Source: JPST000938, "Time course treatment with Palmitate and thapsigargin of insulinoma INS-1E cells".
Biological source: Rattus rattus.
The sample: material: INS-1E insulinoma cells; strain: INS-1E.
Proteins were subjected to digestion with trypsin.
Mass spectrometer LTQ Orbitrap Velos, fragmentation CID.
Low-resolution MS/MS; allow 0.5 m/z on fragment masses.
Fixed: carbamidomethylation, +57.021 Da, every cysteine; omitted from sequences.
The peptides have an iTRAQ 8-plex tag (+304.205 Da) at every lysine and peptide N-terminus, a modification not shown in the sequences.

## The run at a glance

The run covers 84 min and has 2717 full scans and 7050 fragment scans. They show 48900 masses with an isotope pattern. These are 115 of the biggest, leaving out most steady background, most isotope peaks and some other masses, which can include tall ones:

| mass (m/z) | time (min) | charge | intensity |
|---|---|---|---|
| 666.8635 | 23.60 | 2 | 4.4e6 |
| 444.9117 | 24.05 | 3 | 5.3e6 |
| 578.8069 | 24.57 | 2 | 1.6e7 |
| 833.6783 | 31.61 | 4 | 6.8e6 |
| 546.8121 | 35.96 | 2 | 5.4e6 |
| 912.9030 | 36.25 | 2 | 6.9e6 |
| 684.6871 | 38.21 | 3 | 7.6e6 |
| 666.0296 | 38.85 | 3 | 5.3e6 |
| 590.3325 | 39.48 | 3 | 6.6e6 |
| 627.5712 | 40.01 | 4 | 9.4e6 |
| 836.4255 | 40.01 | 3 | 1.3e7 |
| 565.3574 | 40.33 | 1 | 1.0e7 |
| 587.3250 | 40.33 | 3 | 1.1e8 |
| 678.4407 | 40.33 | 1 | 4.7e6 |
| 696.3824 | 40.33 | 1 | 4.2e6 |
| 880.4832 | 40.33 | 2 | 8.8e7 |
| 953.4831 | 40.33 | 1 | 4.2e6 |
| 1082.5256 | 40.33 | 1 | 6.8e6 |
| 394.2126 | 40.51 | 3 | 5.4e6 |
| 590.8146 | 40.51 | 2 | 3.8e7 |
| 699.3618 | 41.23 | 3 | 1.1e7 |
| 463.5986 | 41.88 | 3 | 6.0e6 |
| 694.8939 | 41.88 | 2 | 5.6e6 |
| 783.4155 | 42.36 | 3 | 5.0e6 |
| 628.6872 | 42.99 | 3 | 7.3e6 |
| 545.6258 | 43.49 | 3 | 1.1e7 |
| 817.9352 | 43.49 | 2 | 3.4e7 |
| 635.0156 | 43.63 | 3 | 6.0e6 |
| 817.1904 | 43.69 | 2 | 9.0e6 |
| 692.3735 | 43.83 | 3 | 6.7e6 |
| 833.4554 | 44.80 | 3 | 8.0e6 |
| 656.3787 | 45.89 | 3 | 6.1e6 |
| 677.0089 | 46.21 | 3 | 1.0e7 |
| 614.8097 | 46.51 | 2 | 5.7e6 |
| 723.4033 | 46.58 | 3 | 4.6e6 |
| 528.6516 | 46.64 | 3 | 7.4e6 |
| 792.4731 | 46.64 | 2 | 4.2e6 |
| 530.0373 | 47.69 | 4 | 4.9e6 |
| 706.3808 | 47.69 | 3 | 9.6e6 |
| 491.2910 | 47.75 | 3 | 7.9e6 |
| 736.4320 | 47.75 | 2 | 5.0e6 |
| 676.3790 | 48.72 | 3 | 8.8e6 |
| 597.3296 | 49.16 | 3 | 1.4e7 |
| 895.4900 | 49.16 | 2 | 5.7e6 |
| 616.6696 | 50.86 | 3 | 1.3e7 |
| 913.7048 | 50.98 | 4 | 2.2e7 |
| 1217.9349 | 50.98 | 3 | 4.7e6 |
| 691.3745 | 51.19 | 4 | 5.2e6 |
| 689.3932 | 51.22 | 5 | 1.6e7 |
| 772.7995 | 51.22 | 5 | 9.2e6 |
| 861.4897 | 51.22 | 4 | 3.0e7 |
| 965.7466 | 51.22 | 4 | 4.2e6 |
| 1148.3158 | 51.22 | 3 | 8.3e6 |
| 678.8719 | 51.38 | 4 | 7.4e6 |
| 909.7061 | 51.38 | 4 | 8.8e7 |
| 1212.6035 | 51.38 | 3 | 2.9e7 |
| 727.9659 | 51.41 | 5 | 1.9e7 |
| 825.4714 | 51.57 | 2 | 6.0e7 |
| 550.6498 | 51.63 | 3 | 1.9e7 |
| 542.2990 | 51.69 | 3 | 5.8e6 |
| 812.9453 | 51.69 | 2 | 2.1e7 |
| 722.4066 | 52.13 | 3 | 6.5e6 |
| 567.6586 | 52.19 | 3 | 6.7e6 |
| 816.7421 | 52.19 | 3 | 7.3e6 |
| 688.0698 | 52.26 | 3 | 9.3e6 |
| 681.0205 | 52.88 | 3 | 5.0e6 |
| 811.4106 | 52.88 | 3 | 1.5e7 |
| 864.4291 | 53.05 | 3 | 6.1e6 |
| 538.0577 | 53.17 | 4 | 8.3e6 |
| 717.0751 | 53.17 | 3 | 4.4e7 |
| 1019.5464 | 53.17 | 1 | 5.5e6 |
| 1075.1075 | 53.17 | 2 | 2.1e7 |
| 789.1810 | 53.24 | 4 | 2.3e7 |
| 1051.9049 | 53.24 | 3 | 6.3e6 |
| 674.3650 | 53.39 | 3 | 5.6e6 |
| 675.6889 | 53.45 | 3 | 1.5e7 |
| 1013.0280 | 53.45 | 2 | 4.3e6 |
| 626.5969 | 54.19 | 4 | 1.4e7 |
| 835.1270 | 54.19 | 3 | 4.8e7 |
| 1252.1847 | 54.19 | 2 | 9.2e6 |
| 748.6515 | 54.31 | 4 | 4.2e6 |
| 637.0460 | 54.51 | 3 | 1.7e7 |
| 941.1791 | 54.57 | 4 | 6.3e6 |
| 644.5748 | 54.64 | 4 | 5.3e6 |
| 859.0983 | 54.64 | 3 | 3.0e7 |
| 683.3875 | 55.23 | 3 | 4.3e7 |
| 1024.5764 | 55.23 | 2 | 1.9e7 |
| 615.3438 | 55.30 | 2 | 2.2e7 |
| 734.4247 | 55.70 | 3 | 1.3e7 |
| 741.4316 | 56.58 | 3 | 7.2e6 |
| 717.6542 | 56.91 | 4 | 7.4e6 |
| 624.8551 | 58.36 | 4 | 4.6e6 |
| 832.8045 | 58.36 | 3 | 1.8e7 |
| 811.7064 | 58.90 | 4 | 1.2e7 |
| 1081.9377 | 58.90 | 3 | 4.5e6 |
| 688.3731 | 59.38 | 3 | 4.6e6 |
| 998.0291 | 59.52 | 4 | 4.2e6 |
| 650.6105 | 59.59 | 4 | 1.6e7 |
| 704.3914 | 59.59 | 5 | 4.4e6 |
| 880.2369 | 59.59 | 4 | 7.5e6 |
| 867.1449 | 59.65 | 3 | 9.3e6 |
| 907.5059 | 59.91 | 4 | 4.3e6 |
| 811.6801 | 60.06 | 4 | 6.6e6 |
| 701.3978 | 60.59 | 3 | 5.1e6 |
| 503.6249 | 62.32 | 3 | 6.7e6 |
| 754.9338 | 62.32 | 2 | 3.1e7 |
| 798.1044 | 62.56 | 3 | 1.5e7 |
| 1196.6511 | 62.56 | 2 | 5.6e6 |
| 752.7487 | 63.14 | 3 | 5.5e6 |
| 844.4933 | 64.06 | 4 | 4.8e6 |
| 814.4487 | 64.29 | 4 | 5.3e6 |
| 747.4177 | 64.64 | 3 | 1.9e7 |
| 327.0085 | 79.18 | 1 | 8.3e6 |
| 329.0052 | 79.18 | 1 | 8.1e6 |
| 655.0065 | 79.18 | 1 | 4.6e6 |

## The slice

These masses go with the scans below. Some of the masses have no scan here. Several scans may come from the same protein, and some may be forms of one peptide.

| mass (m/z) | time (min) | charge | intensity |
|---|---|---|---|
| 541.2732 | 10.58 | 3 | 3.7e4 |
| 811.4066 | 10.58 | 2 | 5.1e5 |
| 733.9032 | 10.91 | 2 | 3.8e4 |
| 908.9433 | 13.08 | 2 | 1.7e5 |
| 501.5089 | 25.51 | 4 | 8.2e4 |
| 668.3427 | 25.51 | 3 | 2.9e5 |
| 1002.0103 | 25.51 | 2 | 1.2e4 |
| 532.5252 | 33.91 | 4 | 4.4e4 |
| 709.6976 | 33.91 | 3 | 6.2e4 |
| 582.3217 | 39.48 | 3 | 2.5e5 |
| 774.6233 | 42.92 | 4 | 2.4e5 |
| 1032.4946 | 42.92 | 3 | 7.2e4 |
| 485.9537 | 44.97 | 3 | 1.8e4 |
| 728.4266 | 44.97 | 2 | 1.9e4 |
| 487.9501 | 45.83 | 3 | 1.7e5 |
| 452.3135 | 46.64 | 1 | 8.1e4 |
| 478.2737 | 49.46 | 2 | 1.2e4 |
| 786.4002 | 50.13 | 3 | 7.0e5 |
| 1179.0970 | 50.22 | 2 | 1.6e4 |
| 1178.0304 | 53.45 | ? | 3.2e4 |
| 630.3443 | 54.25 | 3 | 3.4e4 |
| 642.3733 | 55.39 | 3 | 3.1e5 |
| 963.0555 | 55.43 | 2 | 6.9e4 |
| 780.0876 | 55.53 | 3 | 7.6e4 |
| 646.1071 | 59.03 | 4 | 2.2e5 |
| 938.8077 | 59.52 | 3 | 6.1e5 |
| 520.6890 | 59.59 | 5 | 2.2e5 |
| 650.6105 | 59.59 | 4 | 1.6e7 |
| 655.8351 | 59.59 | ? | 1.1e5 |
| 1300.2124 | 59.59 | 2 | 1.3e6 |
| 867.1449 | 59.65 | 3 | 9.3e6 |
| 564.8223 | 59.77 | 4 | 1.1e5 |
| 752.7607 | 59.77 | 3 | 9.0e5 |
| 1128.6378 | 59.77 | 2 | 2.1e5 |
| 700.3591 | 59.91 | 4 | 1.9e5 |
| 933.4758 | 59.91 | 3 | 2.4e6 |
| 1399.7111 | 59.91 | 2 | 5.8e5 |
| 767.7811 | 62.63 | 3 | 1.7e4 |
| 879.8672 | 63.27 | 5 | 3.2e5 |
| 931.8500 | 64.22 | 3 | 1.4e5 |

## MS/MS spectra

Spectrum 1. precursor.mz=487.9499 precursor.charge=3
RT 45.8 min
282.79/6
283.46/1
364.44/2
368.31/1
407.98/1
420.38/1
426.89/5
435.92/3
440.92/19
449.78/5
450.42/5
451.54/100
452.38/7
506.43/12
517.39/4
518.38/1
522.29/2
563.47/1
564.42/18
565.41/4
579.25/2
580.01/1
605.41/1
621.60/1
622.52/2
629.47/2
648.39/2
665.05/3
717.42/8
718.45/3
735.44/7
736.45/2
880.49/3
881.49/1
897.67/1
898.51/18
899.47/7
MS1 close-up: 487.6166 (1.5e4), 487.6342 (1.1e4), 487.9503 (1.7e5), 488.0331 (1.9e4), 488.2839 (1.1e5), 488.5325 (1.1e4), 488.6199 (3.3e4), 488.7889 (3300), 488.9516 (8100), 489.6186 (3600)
Best candidate: DLDSYLK - 85%; else anything else - 15%
Labelled peaks: 451.54 is y1, 440.92 is b5-H2O++, 898.51 is b5, 564.42 is y2, 506.43 is b6++, 717.42 is b4-H2O, 735.44 is b4, 452.38 is y1 isotope, 899.47 is b5 isotope, 282.79 is y2++, 449.78 is b5++, 565.41 is y2 isotope, 718.45 is b4-H2O isotope, 880.49 is b5-H2O, 364.44 is y3++, 648.39 is b3, 736.45 is b4 isotope, 881.49 is b5-H2O isotope

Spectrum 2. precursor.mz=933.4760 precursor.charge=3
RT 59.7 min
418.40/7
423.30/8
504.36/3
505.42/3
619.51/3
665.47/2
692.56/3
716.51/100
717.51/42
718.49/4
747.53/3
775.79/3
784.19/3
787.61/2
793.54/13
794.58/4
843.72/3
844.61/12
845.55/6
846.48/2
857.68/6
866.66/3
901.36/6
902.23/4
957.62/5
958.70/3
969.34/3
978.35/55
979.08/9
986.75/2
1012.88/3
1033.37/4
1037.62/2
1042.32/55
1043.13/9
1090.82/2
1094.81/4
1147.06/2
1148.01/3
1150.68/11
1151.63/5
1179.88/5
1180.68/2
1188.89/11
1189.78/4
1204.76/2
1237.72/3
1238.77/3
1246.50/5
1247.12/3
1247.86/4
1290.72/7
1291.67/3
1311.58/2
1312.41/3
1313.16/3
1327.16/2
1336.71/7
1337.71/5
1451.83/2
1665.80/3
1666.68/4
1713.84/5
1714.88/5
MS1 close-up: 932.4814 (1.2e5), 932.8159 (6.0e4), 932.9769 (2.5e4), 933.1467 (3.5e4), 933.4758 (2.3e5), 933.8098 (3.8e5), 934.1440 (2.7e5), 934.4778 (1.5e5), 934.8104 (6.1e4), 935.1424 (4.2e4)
Best candidate: LSCQPM[Oxidation]LSVDDFQLQPPVTFR - 99%
Labelled peaks: 716.51 is y6, 1042.32 is b15++, 978.35 is b14++, 717.51 is y6 isotope, 793.54 is b4, 844.61 is y7, 1150.68 is b7, 1188.89 is b18++, 423.30 is y3, 418.40 is b1, 1336.71 is b9, 845.55 is y7 isotope, 857.68 is b12++, 1151.63 is b7 isotope, 1713.84 is b12, 1337.71 is b9 isotope, 1714.88 is b12 isotope, 957.62 is y8, 794.58 is b4 isotope, 958.70 is y8 isotope, 619.51 is y5, 784.19 is b11++, 504.36 is y4-H2O, 1237.72 is b8, 665.47 is b3, 1037.62 is b6, 1451.83 is b10

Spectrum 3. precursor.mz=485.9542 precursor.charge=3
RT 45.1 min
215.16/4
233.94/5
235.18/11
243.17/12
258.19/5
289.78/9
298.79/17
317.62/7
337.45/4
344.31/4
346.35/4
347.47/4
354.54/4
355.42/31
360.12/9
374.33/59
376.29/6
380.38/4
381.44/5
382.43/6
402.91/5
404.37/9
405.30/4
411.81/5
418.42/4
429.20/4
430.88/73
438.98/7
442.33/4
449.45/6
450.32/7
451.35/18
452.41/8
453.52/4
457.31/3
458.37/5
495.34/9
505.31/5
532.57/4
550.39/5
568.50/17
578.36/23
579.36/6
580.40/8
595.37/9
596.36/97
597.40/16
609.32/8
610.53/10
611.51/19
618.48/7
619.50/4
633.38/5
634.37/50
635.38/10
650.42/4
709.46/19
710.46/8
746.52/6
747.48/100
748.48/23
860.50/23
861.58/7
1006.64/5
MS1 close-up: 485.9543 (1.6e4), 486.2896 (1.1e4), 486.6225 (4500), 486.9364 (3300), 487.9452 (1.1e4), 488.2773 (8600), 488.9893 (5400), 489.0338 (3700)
Best candidate: SLEIEEK - 85%; else anything else - 15%
Labelled peaks: 747.48 is b4, 374.33 is b4++, 634.37 is b3, 355.42 is y3++, 748.48 is b4 isotope, 709.46 is y3, 451.35 is y1, 635.38 is b3 isotope, 580.40 is y2, 710.46 is y3 isotope, 452.41 is y1 isotope, 505.31 is b2, 411.81 is y4++

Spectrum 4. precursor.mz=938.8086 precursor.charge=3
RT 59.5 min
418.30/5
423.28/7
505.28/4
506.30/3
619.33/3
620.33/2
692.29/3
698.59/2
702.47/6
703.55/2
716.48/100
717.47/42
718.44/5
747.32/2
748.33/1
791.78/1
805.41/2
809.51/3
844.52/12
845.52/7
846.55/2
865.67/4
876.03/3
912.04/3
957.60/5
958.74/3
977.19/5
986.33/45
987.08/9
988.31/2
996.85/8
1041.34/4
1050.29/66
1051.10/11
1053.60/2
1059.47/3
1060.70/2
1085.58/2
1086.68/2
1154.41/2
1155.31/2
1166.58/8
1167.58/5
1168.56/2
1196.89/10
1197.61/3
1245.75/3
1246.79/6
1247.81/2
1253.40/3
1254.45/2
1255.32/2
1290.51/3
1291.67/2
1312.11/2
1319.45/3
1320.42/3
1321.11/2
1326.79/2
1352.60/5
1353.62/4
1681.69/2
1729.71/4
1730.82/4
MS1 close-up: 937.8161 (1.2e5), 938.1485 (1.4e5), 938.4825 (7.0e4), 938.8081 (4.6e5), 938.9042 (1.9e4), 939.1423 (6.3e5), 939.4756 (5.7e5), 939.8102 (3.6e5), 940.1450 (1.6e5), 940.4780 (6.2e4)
Against scan 2, the neutral mass is about 16.00 Da heavier. Recurring here: scan 2's b1, y3, y5, y6, y7 and y8. Shifted by that mass, divided by the ion's charge: scan 2's b6 to 1053.60, b7 to 1166.58, b9 to 1352.60, b12 to 1729.71, b14++ to 986.33.
Best candidate: LSCQP[Oxidation]M[Oxidation]LSVDDFQLQPPVTFR - 60%; else anything else - 40%
Labelled peaks: 716.48 is y6, 1050.29 is b15++, 986.33 is b14++, 717.47 is y6 isotope, 844.52 is y7, 1196.89 is b18++, 1166.58 is b7, 423.28 is y3, 845.52 is y7 isotope, 1167.58 is b7 isotope, 1352.60 is b9, 418.30 is b1, 957.60 is y8, 1353.62 is b9 isotope, 1730.82 is b12 isotope, 1729.71 is b12, 958.74 is y8 isotope, 619.33 is y5, 1053.60 is b6, 1085.58 is y9, 620.33 is y5 isotope

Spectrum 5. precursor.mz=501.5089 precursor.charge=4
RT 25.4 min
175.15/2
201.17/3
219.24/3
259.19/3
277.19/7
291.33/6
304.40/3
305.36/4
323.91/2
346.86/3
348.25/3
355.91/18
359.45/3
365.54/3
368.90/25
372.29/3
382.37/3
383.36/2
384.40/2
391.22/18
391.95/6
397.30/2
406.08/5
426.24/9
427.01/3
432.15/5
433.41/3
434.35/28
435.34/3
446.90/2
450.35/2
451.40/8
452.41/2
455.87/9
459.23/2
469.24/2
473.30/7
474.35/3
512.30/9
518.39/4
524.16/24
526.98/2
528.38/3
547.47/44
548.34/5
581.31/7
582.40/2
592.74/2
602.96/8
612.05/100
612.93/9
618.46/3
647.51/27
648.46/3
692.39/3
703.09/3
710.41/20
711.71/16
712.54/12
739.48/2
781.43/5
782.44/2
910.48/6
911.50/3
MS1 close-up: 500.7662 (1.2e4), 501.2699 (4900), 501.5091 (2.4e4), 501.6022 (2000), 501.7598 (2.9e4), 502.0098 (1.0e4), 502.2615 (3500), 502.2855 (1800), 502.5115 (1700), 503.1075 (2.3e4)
Best candidate: EM[Oxidation]EAELEDERK - 99%
Labelled peaks: 612.05 is y7++, 547.47 is y6++, 434.35 is b1, 647.51 is y8++, 368.90 is y3++, 524.16 is y10+++, 710.41 is b3, 391.22 is b4++, 355.91 is b3++, 711.71 is y9++, 512.30 is b6++, 455.87 is b5++, 426.24 is y4++ or y8-H2O+++, 451.40 is y1, 602.96 is y7-H2O++, 581.31 is b2, 910.48 is b5, 781.43 is b4, 433.41 is y1-H2O, 692.39 is b3-H2O, 435.34 is b1 isotope, 911.50 is b5 isotope, 582.40 is b2 isotope, 782.44 is b4 isotope, 452.41 is y1 isotope

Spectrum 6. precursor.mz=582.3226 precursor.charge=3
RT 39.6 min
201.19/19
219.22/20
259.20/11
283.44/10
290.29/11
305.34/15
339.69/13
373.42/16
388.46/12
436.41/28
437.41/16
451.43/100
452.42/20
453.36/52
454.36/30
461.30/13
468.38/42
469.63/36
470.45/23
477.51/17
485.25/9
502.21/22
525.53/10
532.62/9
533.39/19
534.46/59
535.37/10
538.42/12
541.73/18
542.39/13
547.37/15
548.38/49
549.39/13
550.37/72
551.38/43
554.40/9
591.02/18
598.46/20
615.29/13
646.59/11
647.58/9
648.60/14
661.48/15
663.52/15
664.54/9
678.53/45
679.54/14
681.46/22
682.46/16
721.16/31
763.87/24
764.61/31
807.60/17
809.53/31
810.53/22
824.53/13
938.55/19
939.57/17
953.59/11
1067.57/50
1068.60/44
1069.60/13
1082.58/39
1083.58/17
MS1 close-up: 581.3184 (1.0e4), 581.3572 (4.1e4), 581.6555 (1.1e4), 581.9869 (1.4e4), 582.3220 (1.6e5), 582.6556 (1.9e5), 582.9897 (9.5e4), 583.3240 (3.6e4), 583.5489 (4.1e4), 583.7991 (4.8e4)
Best candidate: unidentified

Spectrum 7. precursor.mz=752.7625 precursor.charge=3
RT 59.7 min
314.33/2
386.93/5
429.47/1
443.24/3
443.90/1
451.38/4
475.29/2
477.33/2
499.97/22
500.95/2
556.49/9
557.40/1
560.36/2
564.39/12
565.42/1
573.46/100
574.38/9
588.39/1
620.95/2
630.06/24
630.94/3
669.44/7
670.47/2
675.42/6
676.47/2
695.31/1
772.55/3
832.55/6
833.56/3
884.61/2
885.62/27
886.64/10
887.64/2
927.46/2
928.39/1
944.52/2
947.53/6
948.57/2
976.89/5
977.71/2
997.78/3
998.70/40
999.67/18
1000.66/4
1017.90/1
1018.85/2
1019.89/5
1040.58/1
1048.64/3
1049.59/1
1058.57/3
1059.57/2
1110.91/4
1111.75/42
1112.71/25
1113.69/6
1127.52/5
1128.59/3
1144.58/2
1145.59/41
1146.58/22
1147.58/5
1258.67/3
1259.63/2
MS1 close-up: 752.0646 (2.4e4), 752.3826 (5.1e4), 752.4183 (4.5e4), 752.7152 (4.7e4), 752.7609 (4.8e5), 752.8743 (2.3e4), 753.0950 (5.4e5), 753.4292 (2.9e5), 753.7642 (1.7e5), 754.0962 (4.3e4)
Best candidate: VGVDPLIIPTDYW[Dioxidation]K - 90%
Labelled peaks: 573.46 is y6++, 1111.75 is b8, 1145.59 is y6, 998.70 is b7, 885.62 is b6, 1112.71 is b8 isotope, 630.06 is y7++, 1146.58 is y6 isotope, 499.97 is b7++, 999.67 is b7 isotope, 886.64 is b6 isotope, 556.49 is b8++, 669.44 is y2, 832.55 is y3, 675.42 is b4, 947.53 is y4, 1127.52 is y6-H2O, 451.38 is y1, 1048.64 is y5, 772.55 is b5, 833.56 is y3 isotope, 1258.67 is y7, 948.57 is y4 isotope, 560.36 is b3, 1259.63 is y7 isotope, 620.95 is y7-H2O++, 670.47 is y2 isotope, 676.47 is b4 isotope, 1049.59 is y5 isotope

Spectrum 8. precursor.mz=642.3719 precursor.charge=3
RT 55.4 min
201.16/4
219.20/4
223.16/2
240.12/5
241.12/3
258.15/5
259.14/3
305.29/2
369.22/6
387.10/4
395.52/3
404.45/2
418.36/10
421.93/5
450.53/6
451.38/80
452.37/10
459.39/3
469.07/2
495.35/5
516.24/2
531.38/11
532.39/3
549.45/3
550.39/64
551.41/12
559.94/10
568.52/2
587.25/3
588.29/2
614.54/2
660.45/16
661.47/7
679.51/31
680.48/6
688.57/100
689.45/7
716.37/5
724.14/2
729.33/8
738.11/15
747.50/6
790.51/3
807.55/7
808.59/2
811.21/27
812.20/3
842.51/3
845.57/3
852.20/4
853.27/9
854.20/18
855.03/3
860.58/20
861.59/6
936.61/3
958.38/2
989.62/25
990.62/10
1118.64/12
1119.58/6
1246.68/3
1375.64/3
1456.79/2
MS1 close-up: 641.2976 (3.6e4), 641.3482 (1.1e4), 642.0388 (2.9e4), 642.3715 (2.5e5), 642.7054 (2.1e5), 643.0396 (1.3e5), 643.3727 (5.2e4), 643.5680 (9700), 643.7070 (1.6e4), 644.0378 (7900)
Best candidate: LLESLEEQEVK - 99%
Labelled peaks: 688.57 is b9++, 451.38 is y1, 550.39 is y2, 679.51 is y3, 989.62 is b6, 860.58 is b5, 660.45 is b3, 738.11 is b10++, 1118.64 is b7, 551.41 is y2 isotope, 531.38 is b2, 418.36 is b1, 559.94 is b7++, 452.37 is y1 isotope, 990.62 is b6 isotope, 807.55 is y4, 861.59 is b5 isotope, 747.50 is b4, 1119.58 is b7 isotope, 680.48 is y3 isotope, 421.93 is b5-H2O++, 495.35 is b6++, 1246.68 is b8, 790.51 is y4-NH3, 936.61 is y5, 1375.64 is b9, 1456.79 is b10-H2O, 404.45 is y4++, 808.59 is y4 isotope

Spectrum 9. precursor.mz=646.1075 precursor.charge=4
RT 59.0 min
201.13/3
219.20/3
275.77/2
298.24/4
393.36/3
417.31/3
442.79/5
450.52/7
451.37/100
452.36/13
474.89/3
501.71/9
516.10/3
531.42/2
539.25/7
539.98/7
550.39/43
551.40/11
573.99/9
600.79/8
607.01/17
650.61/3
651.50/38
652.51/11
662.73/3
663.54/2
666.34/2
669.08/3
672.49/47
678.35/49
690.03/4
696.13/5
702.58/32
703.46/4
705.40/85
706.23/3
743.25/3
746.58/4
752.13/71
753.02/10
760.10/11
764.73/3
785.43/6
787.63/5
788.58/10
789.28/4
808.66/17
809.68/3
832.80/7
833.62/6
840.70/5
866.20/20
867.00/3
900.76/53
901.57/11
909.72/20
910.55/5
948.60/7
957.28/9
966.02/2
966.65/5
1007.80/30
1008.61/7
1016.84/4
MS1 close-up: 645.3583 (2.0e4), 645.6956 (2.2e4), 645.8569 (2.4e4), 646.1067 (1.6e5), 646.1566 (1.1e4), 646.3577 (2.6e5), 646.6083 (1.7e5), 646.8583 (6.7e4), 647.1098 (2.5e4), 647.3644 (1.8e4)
Best candidate: FVD[Dehydrated]HVFDEQVIDSLTVK - 75%; else anything else - 25%
Labelled peaks: 451.37 is y1, 752.13 is b10++, 550.39 is y2, 651.50 is y3, 702.58 is b9++, 866.20 is b12++, 909.72 is b13++, 808.66 is b11++, 652.51 is y3 isotope, 573.99 is b7++, 957.28 is b14-H2O++, 948.60 is y6-H2O, 785.43 is b4, 442.79 is b5++, 966.65 is y6, 746.58 is y4-H2O, 393.36 is b4++, 275.77 is y2++, 966.02 is b14++

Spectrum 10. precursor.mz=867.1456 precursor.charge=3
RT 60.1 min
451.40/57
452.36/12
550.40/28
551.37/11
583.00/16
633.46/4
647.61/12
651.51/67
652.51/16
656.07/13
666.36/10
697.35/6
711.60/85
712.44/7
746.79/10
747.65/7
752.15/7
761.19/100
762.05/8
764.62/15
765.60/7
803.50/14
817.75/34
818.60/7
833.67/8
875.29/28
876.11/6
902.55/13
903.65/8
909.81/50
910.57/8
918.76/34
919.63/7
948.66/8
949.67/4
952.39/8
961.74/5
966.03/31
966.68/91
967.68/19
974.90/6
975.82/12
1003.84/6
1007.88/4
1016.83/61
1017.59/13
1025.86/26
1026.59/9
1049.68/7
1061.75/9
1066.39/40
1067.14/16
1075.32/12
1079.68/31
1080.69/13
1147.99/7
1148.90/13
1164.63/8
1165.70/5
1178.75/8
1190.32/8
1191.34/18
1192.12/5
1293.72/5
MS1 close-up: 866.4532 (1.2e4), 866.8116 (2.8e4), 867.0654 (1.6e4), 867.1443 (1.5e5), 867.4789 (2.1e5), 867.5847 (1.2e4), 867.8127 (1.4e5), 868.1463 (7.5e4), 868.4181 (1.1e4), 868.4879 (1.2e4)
Best candidate: FVDHVFDEQVIDSLTVK - 99%
Labelled peaks: 761.19 is b10++, 966.68 is y6, 711.60 is b9++, 651.51 is y3, 451.40 is y1, 918.76 is b13++, 817.75 is b11++, 966.03 is b14-H2O++, 1079.68 is y7, 875.29 is b12++, 550.40 is y2, 1025.86 is b15++, 583.00 is b7++, 652.51 is y3 isotope, 764.62 is y4, 803.50 is b4, 902.55 is b5, 1080.69 is y7 isotope, 647.61 is b8++, 1075.32 is b16++, 666.36 is b3, 1061.75 is y7-H2O, 948.66 is y6-H2O, 1164.63 is b7, 1178.75 is y8, 833.67 is y5-H2O, 903.65 is b5 isotope, 1049.68 is b6, 765.60 is y4 isotope, 1165.70 is b7 isotope, 1293.72 is b8, 633.46 is y3-H2O

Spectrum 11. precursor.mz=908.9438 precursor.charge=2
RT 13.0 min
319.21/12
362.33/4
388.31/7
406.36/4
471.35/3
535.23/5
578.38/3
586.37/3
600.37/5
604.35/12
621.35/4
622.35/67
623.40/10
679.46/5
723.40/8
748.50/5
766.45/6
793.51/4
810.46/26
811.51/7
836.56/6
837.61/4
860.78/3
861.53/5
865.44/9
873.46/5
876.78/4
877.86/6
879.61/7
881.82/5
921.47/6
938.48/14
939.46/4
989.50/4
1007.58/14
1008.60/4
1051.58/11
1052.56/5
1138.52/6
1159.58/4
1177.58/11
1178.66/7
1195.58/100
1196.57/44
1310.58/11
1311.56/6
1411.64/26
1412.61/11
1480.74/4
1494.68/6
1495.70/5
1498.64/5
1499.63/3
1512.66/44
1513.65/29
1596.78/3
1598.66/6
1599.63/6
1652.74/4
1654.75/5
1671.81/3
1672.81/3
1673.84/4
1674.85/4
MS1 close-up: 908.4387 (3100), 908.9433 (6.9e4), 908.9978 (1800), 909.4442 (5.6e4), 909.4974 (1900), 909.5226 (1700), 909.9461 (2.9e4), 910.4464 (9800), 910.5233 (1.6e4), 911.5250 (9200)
Best candidate: TTDGSLQSTSSEGSR - 99%
Labelled peaks: 1195.58 is y12, 622.35 is y6 or b3, 1196.57 is y12 isotope, 1411.64 is y14, 810.46 is y8, 1007.58 is b7, 938.48 is y9, 319.21 is y3, 604.35 is b3-H2O or y6-H2O, 1310.58 is y13, 1412.61 is y14 isotope, 1177.58 is y12-H2O or b9-H2O, 1051.58 is y10, 723.40 is y7, 879.61 is b6, 811.51 is y8 isotope, 766.45 is b5, 1138.52 is y11, 921.47 is y9-NH3, 1311.56 is y13 isotope, 1498.64 is b12, 748.50 is b5-H2O, 861.53 is b6-H2O, 535.23 is y5, 679.46 is b4, 1052.56 is y10 isotope, 1008.60 is b7 isotope, 406.36 is b1, 1480.74 is b12-H2O, 939.46 is y9 isotope, 362.33 is y7++, 989.50 is b7-H2O, 1499.63 is b12 isotope

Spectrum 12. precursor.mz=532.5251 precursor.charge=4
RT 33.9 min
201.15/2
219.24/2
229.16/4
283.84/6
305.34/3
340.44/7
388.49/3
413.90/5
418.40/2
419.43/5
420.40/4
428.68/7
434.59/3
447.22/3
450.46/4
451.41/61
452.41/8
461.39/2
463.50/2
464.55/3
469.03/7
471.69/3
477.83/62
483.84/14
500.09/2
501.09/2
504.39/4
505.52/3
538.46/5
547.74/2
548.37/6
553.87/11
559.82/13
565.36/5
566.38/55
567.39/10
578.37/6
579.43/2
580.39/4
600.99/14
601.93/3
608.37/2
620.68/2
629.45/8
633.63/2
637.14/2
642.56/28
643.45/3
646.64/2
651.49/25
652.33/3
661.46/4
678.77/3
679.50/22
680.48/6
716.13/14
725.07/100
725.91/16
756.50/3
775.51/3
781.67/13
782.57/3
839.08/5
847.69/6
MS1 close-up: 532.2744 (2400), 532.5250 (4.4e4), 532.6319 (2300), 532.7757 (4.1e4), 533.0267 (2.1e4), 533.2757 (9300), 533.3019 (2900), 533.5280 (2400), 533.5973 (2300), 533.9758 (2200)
Best candidate: SADLEHDQTM[Oxidation]LDK - 99%
Labelled peaks: 725.07 is b10++, 451.41 is y1, 566.38 is y2, 642.56 is b9-H2O++, 651.49 is b9++, 679.50 is y3, 600.99 is b8++, 716.13 is b10-H2O++, 781.67 is b11++, 567.39 is y2 isotope, 452.41 is y1 isotope, 680.48 is y3 isotope, 578.37 is b3, 579.43 is b3 isotope

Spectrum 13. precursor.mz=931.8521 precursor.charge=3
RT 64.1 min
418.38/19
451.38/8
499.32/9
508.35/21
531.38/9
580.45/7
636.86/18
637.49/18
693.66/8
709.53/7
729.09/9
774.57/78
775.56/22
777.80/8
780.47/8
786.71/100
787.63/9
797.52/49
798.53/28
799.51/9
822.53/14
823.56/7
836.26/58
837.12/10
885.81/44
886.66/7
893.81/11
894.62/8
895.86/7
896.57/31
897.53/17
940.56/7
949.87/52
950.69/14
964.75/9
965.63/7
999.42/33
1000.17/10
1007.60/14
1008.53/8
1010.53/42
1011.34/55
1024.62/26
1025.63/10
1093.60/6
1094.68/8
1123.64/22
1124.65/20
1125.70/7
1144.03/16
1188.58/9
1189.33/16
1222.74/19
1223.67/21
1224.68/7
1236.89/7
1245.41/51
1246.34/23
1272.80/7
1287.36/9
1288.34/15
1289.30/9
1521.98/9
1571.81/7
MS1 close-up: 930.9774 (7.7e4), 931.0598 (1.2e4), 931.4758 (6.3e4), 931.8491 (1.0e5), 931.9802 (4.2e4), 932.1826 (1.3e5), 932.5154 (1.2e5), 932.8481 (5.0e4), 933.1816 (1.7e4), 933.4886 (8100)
Best candidate: LLQDVRQDLADVVQVCEGK - 99%
Labelled peaks: 786.71 is b11++, 774.57 is b4, 836.26 is b12++, 949.87 is b14++, 797.52 is y4, 885.81 is b13++, 1010.53 is y15++, 999.42 is b15++, 896.57 is y5, 798.53 is y4 isotope, 1024.62 is y6, 1123.64 is y7, 775.56 is b4 isotope, 508.35 is y2, 1124.65 is y7 isotope, 418.38 is b1, 1222.74 is y8, 636.86 is b8++, 637.49 is y3, 897.53 is y5 isotope, 1144.03 is b17++, 1007.60 is y6-NH3, 1025.63 is y6 isotope, 729.09 is b10++, 531.38 is b2, 1521.98 is y11, 1188.58 is y18++, 451.38 is y1, 780.47 is y4-NH3, 693.66 is b9++, 1008.53 is y6-NH3 isotope, 1571.81 is b11, 940.56 is b14-H2O++, 1272.80 is b8

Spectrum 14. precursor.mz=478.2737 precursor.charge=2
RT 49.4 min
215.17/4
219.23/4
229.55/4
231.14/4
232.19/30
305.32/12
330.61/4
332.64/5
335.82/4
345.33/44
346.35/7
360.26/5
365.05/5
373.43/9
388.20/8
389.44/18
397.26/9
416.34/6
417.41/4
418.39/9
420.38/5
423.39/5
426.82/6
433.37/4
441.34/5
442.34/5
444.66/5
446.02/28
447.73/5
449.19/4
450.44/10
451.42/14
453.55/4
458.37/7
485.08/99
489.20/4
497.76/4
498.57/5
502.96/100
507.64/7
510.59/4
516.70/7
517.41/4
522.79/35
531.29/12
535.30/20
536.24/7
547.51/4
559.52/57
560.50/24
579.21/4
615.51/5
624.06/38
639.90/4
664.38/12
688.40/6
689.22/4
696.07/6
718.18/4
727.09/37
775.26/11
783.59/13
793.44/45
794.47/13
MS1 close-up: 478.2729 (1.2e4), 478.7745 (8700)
Best candidate: not identified

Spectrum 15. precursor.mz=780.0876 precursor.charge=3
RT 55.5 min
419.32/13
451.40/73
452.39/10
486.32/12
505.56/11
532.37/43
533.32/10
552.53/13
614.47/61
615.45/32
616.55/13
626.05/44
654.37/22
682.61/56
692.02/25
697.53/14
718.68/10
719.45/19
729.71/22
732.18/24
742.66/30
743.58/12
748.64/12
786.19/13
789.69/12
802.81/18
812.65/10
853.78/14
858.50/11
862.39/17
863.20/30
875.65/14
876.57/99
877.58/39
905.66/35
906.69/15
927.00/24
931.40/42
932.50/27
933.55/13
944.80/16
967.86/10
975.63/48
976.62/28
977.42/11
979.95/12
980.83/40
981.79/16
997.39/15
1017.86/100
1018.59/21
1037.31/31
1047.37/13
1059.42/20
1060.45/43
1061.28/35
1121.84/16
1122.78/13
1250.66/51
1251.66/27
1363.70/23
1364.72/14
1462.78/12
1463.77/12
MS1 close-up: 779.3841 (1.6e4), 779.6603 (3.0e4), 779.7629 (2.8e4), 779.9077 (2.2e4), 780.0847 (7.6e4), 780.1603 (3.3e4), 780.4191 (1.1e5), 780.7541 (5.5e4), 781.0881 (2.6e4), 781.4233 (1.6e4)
Best candidate: NLPIYSEEIVDM[Oxidation]YK - 99%
Labelled peaks: 876.57 is y4, 451.40 is y1, 614.47 is y2, 682.61 is b9++, 1250.66 is b8, 975.63 is y5, 626.05 is b8++, 532.37 is b2, 877.58 is y4 isotope, 905.66 is b5, 615.45 is y2 isotope, 742.66 is b4, 863.20 is b12++, 976.62 is y5 isotope, 1251.66 is b8 isotope, 732.18 is b10++, 1363.70 is b9, 944.80 is b13++, 1121.84 is b7, 906.69 is b5 isotope, 1364.72 is b9 isotope, 419.32 is b1, 1122.78 is b7 isotope, 552.53 is b7-H2O++, 1462.78 is b10, 743.58 is b4 isotope, 789.69 is b11++, 1463.77 is b10 isotope, 858.50 is y4-H2O, 533.32 is b2 isotope, 452.39 is y1 isotope

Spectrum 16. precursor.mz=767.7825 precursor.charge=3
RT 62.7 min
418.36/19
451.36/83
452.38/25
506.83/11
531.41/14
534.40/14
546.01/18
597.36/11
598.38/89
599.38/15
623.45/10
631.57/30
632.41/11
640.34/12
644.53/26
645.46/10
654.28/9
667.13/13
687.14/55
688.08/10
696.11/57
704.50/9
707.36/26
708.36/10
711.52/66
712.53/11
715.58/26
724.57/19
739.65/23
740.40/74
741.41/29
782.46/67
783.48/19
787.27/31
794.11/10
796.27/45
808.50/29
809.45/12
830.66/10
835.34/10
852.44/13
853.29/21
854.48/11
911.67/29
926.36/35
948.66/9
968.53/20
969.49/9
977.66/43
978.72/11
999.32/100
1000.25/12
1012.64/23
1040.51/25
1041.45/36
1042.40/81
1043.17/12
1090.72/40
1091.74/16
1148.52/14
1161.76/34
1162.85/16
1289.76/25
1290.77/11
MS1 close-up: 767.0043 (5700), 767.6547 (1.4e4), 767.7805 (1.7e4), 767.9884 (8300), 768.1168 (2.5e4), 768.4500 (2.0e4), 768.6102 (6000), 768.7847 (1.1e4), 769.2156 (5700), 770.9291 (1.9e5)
Best candidate: ILLAN[Deamidated]FLAQTEALM[Oxidation]K - 98%
Labelled peaks: 598.38 is y2, 451.36 is y1, 782.46 is y4, 711.52 is y3, 696.11 is b10++, 687.14 is b10-H2O++, 796.27 is b12++, 977.66 is b6, 1090.72 is b7, 926.36 is b14++, 1161.76 is b8, 787.27 is b12-H2O++, 911.67 is y5, 715.58 is b4, 644.53 is b3, 452.38 is y1 isotope, 1289.76 is b9, 1012.64 is y6, 418.36 is b1, 783.48 is y4 isotope, 546.01 is b7++, 1091.74 is b7 isotope, 1162.85 is b8 isotope, 599.38 is y2 isotope, 531.41 is b2, 1290.77 is b9 isotope, 712.53 is y3 isotope, 506.83 is y6++, 978.72 is b6 isotope, 830.66 is b5, 794.11 is y11++

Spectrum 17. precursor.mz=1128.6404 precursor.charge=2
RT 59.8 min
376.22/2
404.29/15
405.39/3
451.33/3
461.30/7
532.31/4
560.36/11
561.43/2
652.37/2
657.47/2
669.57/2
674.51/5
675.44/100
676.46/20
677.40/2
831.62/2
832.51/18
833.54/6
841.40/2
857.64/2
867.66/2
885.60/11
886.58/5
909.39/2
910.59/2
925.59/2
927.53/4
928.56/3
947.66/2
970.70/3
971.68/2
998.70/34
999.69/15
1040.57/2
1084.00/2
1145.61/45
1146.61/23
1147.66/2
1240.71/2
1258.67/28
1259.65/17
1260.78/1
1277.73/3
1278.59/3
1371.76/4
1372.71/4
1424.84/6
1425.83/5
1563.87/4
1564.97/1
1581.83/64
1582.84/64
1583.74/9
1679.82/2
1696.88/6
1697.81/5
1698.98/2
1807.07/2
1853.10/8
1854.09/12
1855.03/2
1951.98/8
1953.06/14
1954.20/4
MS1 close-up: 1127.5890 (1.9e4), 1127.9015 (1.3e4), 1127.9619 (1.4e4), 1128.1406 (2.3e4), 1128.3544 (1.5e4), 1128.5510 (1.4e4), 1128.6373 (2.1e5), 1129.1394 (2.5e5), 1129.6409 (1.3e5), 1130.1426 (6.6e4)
The same neutral mass as scan 7, in a different charge state and at about the same time. Shared peaks include that scan's b3, b4, b6, b7, y1, y3, y6 and y7.
Best candidate: VGVDPLIIPTDYW[Dioxidation]K - 90%
Labelled peaks: 675.44 is b4, 1581.83 is y10, 1582.84 is y10 isotope, 1145.61 is y6, 998.70 is b7, 1258.67 is y7, 1146.61 is y6 isotope, 676.46 is b4 isotope, 832.51 is y3, 1259.65 is y7 isotope, 999.69 is b7 isotope, 404.29 is b1, 1854.09 is y13 isotope, 560.36 is b3, 885.60 is b6, 1853.10 is y13, 461.30 is b2, 1696.88 is y11, 1424.84 is b11, 833.54 is y3 isotope, 1425.83 is b11 isotope, 1697.81 is y11 isotope, 886.58 is b6 isotope, 1371.76 is y8, 1372.71 is y8 isotope, 1563.87 is y10-H2O, 532.31 is a3, 451.33 is y1, 405.39 is b1 isotope, 970.70 is a7, 561.43 is b3 isotope, 867.66 is b6-H2O, 1564.97 is y10-H2O isotope

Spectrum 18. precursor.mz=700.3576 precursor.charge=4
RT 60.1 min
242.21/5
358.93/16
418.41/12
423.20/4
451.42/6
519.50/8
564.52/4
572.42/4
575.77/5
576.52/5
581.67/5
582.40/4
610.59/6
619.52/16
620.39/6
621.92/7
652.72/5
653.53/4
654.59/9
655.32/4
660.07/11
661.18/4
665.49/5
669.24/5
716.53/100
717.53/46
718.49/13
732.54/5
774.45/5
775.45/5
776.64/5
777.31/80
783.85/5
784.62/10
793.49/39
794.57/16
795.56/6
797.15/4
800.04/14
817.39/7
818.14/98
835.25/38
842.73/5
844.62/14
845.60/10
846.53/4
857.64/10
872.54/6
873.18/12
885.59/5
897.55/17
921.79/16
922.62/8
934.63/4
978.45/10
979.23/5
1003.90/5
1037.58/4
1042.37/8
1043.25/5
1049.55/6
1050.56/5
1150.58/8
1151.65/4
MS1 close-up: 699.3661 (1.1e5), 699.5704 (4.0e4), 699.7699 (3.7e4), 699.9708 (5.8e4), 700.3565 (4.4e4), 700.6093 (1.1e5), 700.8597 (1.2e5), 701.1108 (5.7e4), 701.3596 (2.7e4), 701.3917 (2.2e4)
The same neutral mass as scan 2, in a different charge state and at about the same time. Shared peaks include that scan's b3, b4, b6, b12++, b14++, y5, y6 and y7.
Best candidate: LSCQPM[Oxidation]LSVDDFQLQPPVTFR - 90%
Labelled peaks: 716.53 is y6, 717.53 is y6 isotope, 793.49 is b4, 358.93 is y6++, 619.52 is y5, 794.57 is b4 isotope, 921.79 is b13++, 844.62 is y7, 418.41 is b1, 857.64 is b12++, 978.45 is b14++, 845.60 is y7 isotope, 620.39 is y5 isotope, 665.49 is b3, 1037.58 is b6

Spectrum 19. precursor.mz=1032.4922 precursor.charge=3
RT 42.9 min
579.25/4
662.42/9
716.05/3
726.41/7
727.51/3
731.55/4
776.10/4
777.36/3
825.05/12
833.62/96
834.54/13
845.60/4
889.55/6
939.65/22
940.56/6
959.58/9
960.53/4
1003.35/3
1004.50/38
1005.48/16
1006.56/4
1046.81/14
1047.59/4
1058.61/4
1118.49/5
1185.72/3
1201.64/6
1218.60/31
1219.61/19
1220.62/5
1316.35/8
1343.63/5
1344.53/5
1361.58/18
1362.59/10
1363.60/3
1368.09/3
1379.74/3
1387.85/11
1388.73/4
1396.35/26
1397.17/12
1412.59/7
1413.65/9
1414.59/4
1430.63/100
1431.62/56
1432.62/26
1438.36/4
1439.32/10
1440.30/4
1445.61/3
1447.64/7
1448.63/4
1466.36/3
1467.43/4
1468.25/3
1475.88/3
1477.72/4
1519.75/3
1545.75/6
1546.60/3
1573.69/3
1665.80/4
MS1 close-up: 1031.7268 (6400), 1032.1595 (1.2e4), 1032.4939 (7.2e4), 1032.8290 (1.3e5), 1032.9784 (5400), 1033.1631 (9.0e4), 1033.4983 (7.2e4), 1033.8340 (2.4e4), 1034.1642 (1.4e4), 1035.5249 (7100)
Best candidate: CNFYDNKDPDCVNNLQEVSR - 99%
Labelled peaks: 1430.63 is y12, 833.62 is b8++, 1431.62 is y12 isotope, 1004.50 is b5, 1218.60 is y10, 939.65 is b10++, 1219.61 is y10 isotope, 1005.48 is b5 isotope, 1046.81 is y15++, 1413.65 is y12-NH3, 959.58 is y8, 1316.35 is y19++, 726.41 is b3, 889.55 is b4, 1545.75 is y13, 1201.64 is y10-NH3, 1118.49 is b6, 1414.59 is y12-NH3 isotope, 1058.61 is y9, 960.53 is y8 isotope, 776.10 is b7++, 1665.80 is b8, 731.55 is y6, 579.25 is b2, 845.60 is y7, 1185.72 is y17++, 1546.60 is y13 isotope, 716.05 is y12++, 727.51 is b3 isotope, 1368.09 is b17++

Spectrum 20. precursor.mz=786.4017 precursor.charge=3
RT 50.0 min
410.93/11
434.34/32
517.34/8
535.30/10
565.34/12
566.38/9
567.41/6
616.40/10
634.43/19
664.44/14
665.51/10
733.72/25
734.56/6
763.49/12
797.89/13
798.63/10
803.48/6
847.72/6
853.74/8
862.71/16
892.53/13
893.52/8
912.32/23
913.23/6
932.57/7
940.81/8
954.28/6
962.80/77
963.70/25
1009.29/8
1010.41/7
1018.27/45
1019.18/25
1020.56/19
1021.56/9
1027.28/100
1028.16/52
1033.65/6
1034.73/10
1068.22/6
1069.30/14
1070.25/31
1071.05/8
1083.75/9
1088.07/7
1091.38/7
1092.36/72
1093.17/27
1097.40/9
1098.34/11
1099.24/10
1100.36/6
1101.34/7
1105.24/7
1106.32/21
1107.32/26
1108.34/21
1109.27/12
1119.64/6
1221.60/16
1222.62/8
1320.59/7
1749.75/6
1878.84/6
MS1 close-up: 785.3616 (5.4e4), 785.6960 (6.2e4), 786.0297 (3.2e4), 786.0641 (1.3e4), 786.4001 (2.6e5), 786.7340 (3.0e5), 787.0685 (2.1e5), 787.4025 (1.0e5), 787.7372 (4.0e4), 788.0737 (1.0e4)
Best candidate: ETVEEQVSTTERVFQDR - 99%
Labelled peaks: 962.80 is y16++, 1092.36 is b16++, 434.34 is b1, 733.72 is y12++, 912.32 is y15++, 634.43 is b3, 1020.56 is b6, 862.71 is y14++, 664.44 is y5, 892.53 is b5, 797.89 is y13++, 763.49 is b4, 565.34 is y4, 410.93 is y6++, 535.30 is b2, 1034.73 is b15++, 616.40 is b3-H2O, 1021.56 is b6 isotope, 893.52 is b5 isotope, 932.57 is y7-NH3, 1119.64 is b7, 847.72 is b12++, 1033.65 is y8-NH3, 803.48 is y6-NH3

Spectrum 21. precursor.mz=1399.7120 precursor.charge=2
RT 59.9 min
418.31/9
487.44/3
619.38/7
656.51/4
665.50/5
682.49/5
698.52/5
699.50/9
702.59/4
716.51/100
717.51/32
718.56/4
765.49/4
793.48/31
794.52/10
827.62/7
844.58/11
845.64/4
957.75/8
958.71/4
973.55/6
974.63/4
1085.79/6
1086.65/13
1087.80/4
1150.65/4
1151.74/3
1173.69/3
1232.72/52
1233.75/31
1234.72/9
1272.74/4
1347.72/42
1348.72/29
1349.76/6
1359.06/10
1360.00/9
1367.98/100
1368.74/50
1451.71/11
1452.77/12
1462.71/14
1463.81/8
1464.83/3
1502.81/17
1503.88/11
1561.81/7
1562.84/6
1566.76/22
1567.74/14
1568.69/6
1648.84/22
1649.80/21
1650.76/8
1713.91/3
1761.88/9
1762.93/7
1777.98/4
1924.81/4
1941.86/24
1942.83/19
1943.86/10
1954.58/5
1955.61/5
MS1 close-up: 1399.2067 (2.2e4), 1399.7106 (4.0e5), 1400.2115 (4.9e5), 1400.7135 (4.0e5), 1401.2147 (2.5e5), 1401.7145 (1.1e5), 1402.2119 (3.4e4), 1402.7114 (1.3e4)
The same neutral mass as scan 2, in a different charge state and at about the same time. Shared peaks include that scan's b4, b7, b10, b12, y5, y6, y7 and y8.
Best candidate: LSCQPM[Oxidation]LSVDDFQLQPPVTFR - 99%
Labelled peaks: 716.51 is y6, 1232.72 is y10, 1347.72 is y11, 717.51 is y6 isotope, 793.48 is b4, 1233.75 is y10 isotope, 1348.72 is y11 isotope, 1648.84 is y14, 1566.76 is b11, 1649.80 is y14 isotope, 1567.74 is b11 isotope, 1462.71 is y12, 1452.77 is b10 isotope, 844.58 is y7, 1451.71 is b10, 794.52 is b4 isotope, 1761.88 is y15, 418.31 is b1, 1463.81 is y12 isotope, 957.75 is y8, 1762.93 is y15 isotope, 1561.81 is y13, 619.38 is y5, 1085.79 is y9, 1562.84 is y13 isotope, 698.52 is y6-H2O, 765.49 is a4, 845.64 is y7 isotope, 1150.65 is b7, 958.71 is y8 isotope, 1151.74 is b7 isotope, 487.44 is b2-H2O, 1713.91 is b12

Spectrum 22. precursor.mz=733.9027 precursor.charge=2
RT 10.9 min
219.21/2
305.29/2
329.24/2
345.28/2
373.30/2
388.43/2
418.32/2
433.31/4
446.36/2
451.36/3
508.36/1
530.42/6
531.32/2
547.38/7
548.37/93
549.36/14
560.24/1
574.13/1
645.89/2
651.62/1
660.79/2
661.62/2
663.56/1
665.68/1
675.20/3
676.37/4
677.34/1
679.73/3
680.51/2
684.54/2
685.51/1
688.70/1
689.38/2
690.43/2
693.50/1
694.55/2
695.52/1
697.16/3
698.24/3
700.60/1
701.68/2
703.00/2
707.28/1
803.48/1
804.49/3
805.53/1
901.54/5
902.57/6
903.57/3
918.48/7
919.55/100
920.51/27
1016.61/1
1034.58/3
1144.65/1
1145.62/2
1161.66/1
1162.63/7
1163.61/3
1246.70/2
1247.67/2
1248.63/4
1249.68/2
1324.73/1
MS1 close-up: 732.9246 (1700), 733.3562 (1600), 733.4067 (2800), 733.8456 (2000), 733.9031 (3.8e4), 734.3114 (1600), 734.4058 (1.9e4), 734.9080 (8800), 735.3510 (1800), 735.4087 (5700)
Best candidate: QDQQDPK - 65%; else anything else - 35%
Labelled peaks: 919.55 is y5, 548.37 is y2 or b2, 920.51 is y5 isotope, 676.37 is b3, 451.36 is y1, 1034.58 is y6, 804.49 is b4, 677.34 is b3 isotope, 805.53 is b4 isotope

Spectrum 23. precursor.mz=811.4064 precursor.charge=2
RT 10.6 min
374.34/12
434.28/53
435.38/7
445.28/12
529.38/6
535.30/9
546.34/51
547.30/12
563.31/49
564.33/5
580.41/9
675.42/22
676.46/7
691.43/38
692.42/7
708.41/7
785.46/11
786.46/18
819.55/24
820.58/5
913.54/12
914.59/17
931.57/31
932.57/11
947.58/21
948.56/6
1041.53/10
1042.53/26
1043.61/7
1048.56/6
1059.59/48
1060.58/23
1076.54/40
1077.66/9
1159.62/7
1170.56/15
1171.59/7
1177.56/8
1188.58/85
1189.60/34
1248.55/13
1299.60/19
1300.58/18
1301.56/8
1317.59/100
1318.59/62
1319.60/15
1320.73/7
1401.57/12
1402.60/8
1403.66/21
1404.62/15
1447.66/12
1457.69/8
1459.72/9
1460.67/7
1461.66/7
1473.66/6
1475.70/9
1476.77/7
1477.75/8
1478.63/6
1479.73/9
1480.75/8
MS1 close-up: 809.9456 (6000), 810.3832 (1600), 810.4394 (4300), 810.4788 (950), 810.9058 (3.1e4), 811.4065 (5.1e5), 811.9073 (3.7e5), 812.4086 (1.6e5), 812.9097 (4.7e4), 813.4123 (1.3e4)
Best candidate: EEQQQETAAQR - 99%
Labelled peaks: 1188.58 is y10, 434.28 is b1, 546.34 is y5, 563.31 is b2, 1059.59 is y9, 1076.54 is b6, 691.43 is b3, 1189.60 is y10 isotope, 931.57 is y8, 1042.53 is y9-NH3, 819.55 is b4, 1060.58 is y9 isotope, 675.42 is y6, 947.58 is b5, 786.46 is y7-NH3, 1170.56 is y10-H2O, 1248.55 is b8, 1447.66 is b10, 445.28 is y4, 547.30 is y5 isotope, 913.54 is y8-H2O, 374.34 is y3, 932.57 is y8 isotope, 785.46 is y7-H2O, 1041.53 is y9-H2O, 1077.66 is b6 isotope, 535.30 is a2, 1177.56 is b7, 692.42 is b3 isotope, 435.38 is b1 isotope, 676.46 is y6 isotope, 1159.62 is b7-H2O, 1043.61 is y9-NH3 isotope, 948.56 is b5 isotope, 529.38 is y5-NH3, 1048.56 is a6, 564.33 is b2 isotope, 820.58 is b4 isotope

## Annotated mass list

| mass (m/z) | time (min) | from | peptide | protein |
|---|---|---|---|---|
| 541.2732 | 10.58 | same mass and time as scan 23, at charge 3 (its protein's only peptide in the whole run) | EEQQQETAAQR | Ero1a (rests on one peptide) |
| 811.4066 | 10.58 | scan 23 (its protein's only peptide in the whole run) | EEQQQETAAQR | Ero1a (rests on one peptide) |
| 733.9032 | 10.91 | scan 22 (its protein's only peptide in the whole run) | QDQQDPK (uncertain) | Prrc2b, if the peptide is right (rests on one peptide) |
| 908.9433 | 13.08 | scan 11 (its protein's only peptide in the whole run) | TTDGSLQSTSSEGSR | Fmr1 (rests on one peptide) |
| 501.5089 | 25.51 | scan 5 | EM[Oxidation]EAELEDERK | Myh9 |
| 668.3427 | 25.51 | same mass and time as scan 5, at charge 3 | EM[Oxidation]EAELEDERK | Myh9 |
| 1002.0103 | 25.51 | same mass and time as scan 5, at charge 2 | EM[Oxidation]EAELEDERK | Myh9 |
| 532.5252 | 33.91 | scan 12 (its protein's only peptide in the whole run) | SADLEHDQTM[Oxidation]LDK | Clasp1 (rests on one peptide) |
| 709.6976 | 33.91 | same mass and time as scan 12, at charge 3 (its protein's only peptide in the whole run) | SADLEHDQTM[Oxidation]LDK | Clasp1 (rests on one peptide) |
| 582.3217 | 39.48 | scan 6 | unknown | - |
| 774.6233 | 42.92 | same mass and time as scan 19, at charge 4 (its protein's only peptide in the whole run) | CNFYDNKDPDCVNNLQEVSR | Ctsa (rests on one peptide) |
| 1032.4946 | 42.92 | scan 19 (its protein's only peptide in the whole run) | CNFYDNKDPDCVNNLQEVSR | Ctsa (rests on one peptide) |
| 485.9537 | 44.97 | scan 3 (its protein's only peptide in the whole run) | SLEIEEK | Ppp2r2c (or a close relative) (rests on one peptide) |
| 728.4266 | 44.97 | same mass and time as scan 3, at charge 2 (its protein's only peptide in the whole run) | SLEIEEK | Ppp2r2c (or a close relative) (rests on one peptide) |
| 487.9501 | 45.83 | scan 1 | DLDSYLK | - |
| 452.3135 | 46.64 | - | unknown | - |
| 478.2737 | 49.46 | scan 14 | unknown | - |
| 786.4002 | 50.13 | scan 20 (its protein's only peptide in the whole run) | ETVEEQVSTTERVFQDR | Cul4a (rests on one peptide) |
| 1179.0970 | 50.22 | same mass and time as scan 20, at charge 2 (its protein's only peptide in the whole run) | ETVEEQVSTTERVFQDR | Cul4a (rests on one peptide) |
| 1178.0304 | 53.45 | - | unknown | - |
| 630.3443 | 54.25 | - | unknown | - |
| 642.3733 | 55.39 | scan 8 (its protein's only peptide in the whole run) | LLESLEEQEVK | Ankrd46 (rests on one peptide) |
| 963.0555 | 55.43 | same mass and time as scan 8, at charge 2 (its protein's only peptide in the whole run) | LLESLEEQEVK | Ankrd46 (rests on one peptide) |
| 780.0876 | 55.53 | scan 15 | NLPIYSEEIVDM[Oxidation]YK | Myh9 |
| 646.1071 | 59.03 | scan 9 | FVD[Dehydrated]HVFDEQVIDSLTVK (uncertain) | Rpn1, if the peptide is right |
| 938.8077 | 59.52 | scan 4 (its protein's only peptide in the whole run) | LSCQP[Oxidation]M[Oxidation]LSVDDFQLQPPVTFR (uncertain) | Npm3, if the peptide is right (rests on one peptide) |
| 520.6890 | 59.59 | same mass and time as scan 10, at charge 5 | FVDHVFDEQVIDSLTVK | Rpn1 |
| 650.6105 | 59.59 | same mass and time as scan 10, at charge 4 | FVDHVFDEQVIDSLTVK | Rpn1 |
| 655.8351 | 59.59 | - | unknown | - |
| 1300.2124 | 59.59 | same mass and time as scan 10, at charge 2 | FVDHVFDEQVIDSLTVK | Rpn1 |
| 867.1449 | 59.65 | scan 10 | FVDHVFDEQVIDSLTVK | Rpn1 |
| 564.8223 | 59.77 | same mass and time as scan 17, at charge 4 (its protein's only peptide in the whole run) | VGVDPLIIPTDYW[Dioxidation]K | Xpnpep1 (rests on one peptide) |
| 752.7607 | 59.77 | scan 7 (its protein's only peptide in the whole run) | VGVDPLIIPTDYW[Dioxidation]K | Xpnpep1 (rests on one peptide) |
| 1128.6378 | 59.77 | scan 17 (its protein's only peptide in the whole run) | VGVDPLIIPTDYW[Dioxidation]K | Xpnpep1 (rests on one peptide) |
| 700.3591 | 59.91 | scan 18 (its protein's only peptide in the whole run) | LSCQPM[Oxidation]LSVDDFQLQPPVTFR | Npm3 (rests on one peptide) |
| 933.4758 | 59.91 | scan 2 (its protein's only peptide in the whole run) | LSCQPM[Oxidation]LSVDDFQLQPPVTFR | Npm3 (rests on one peptide) |
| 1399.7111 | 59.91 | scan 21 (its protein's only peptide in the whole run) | LSCQPM[Oxidation]LSVDDFQLQPPVTFR | Npm3 (rests on one peptide) |
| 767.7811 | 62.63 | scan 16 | ILLAN[Deamidated]FLAQTEALM[Oxidation]K | Gpi |
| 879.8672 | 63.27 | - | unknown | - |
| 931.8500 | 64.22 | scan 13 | LLQDVRQDLADVVQVCEGK | Dync1h1 |

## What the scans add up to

- Scans 5 and 15: 2 peptides of Myosin-9 (Myh9, Q62812, Rattus norvegicus). These scans cover residues 126-139 and 1594-1604 of its 1961 residues.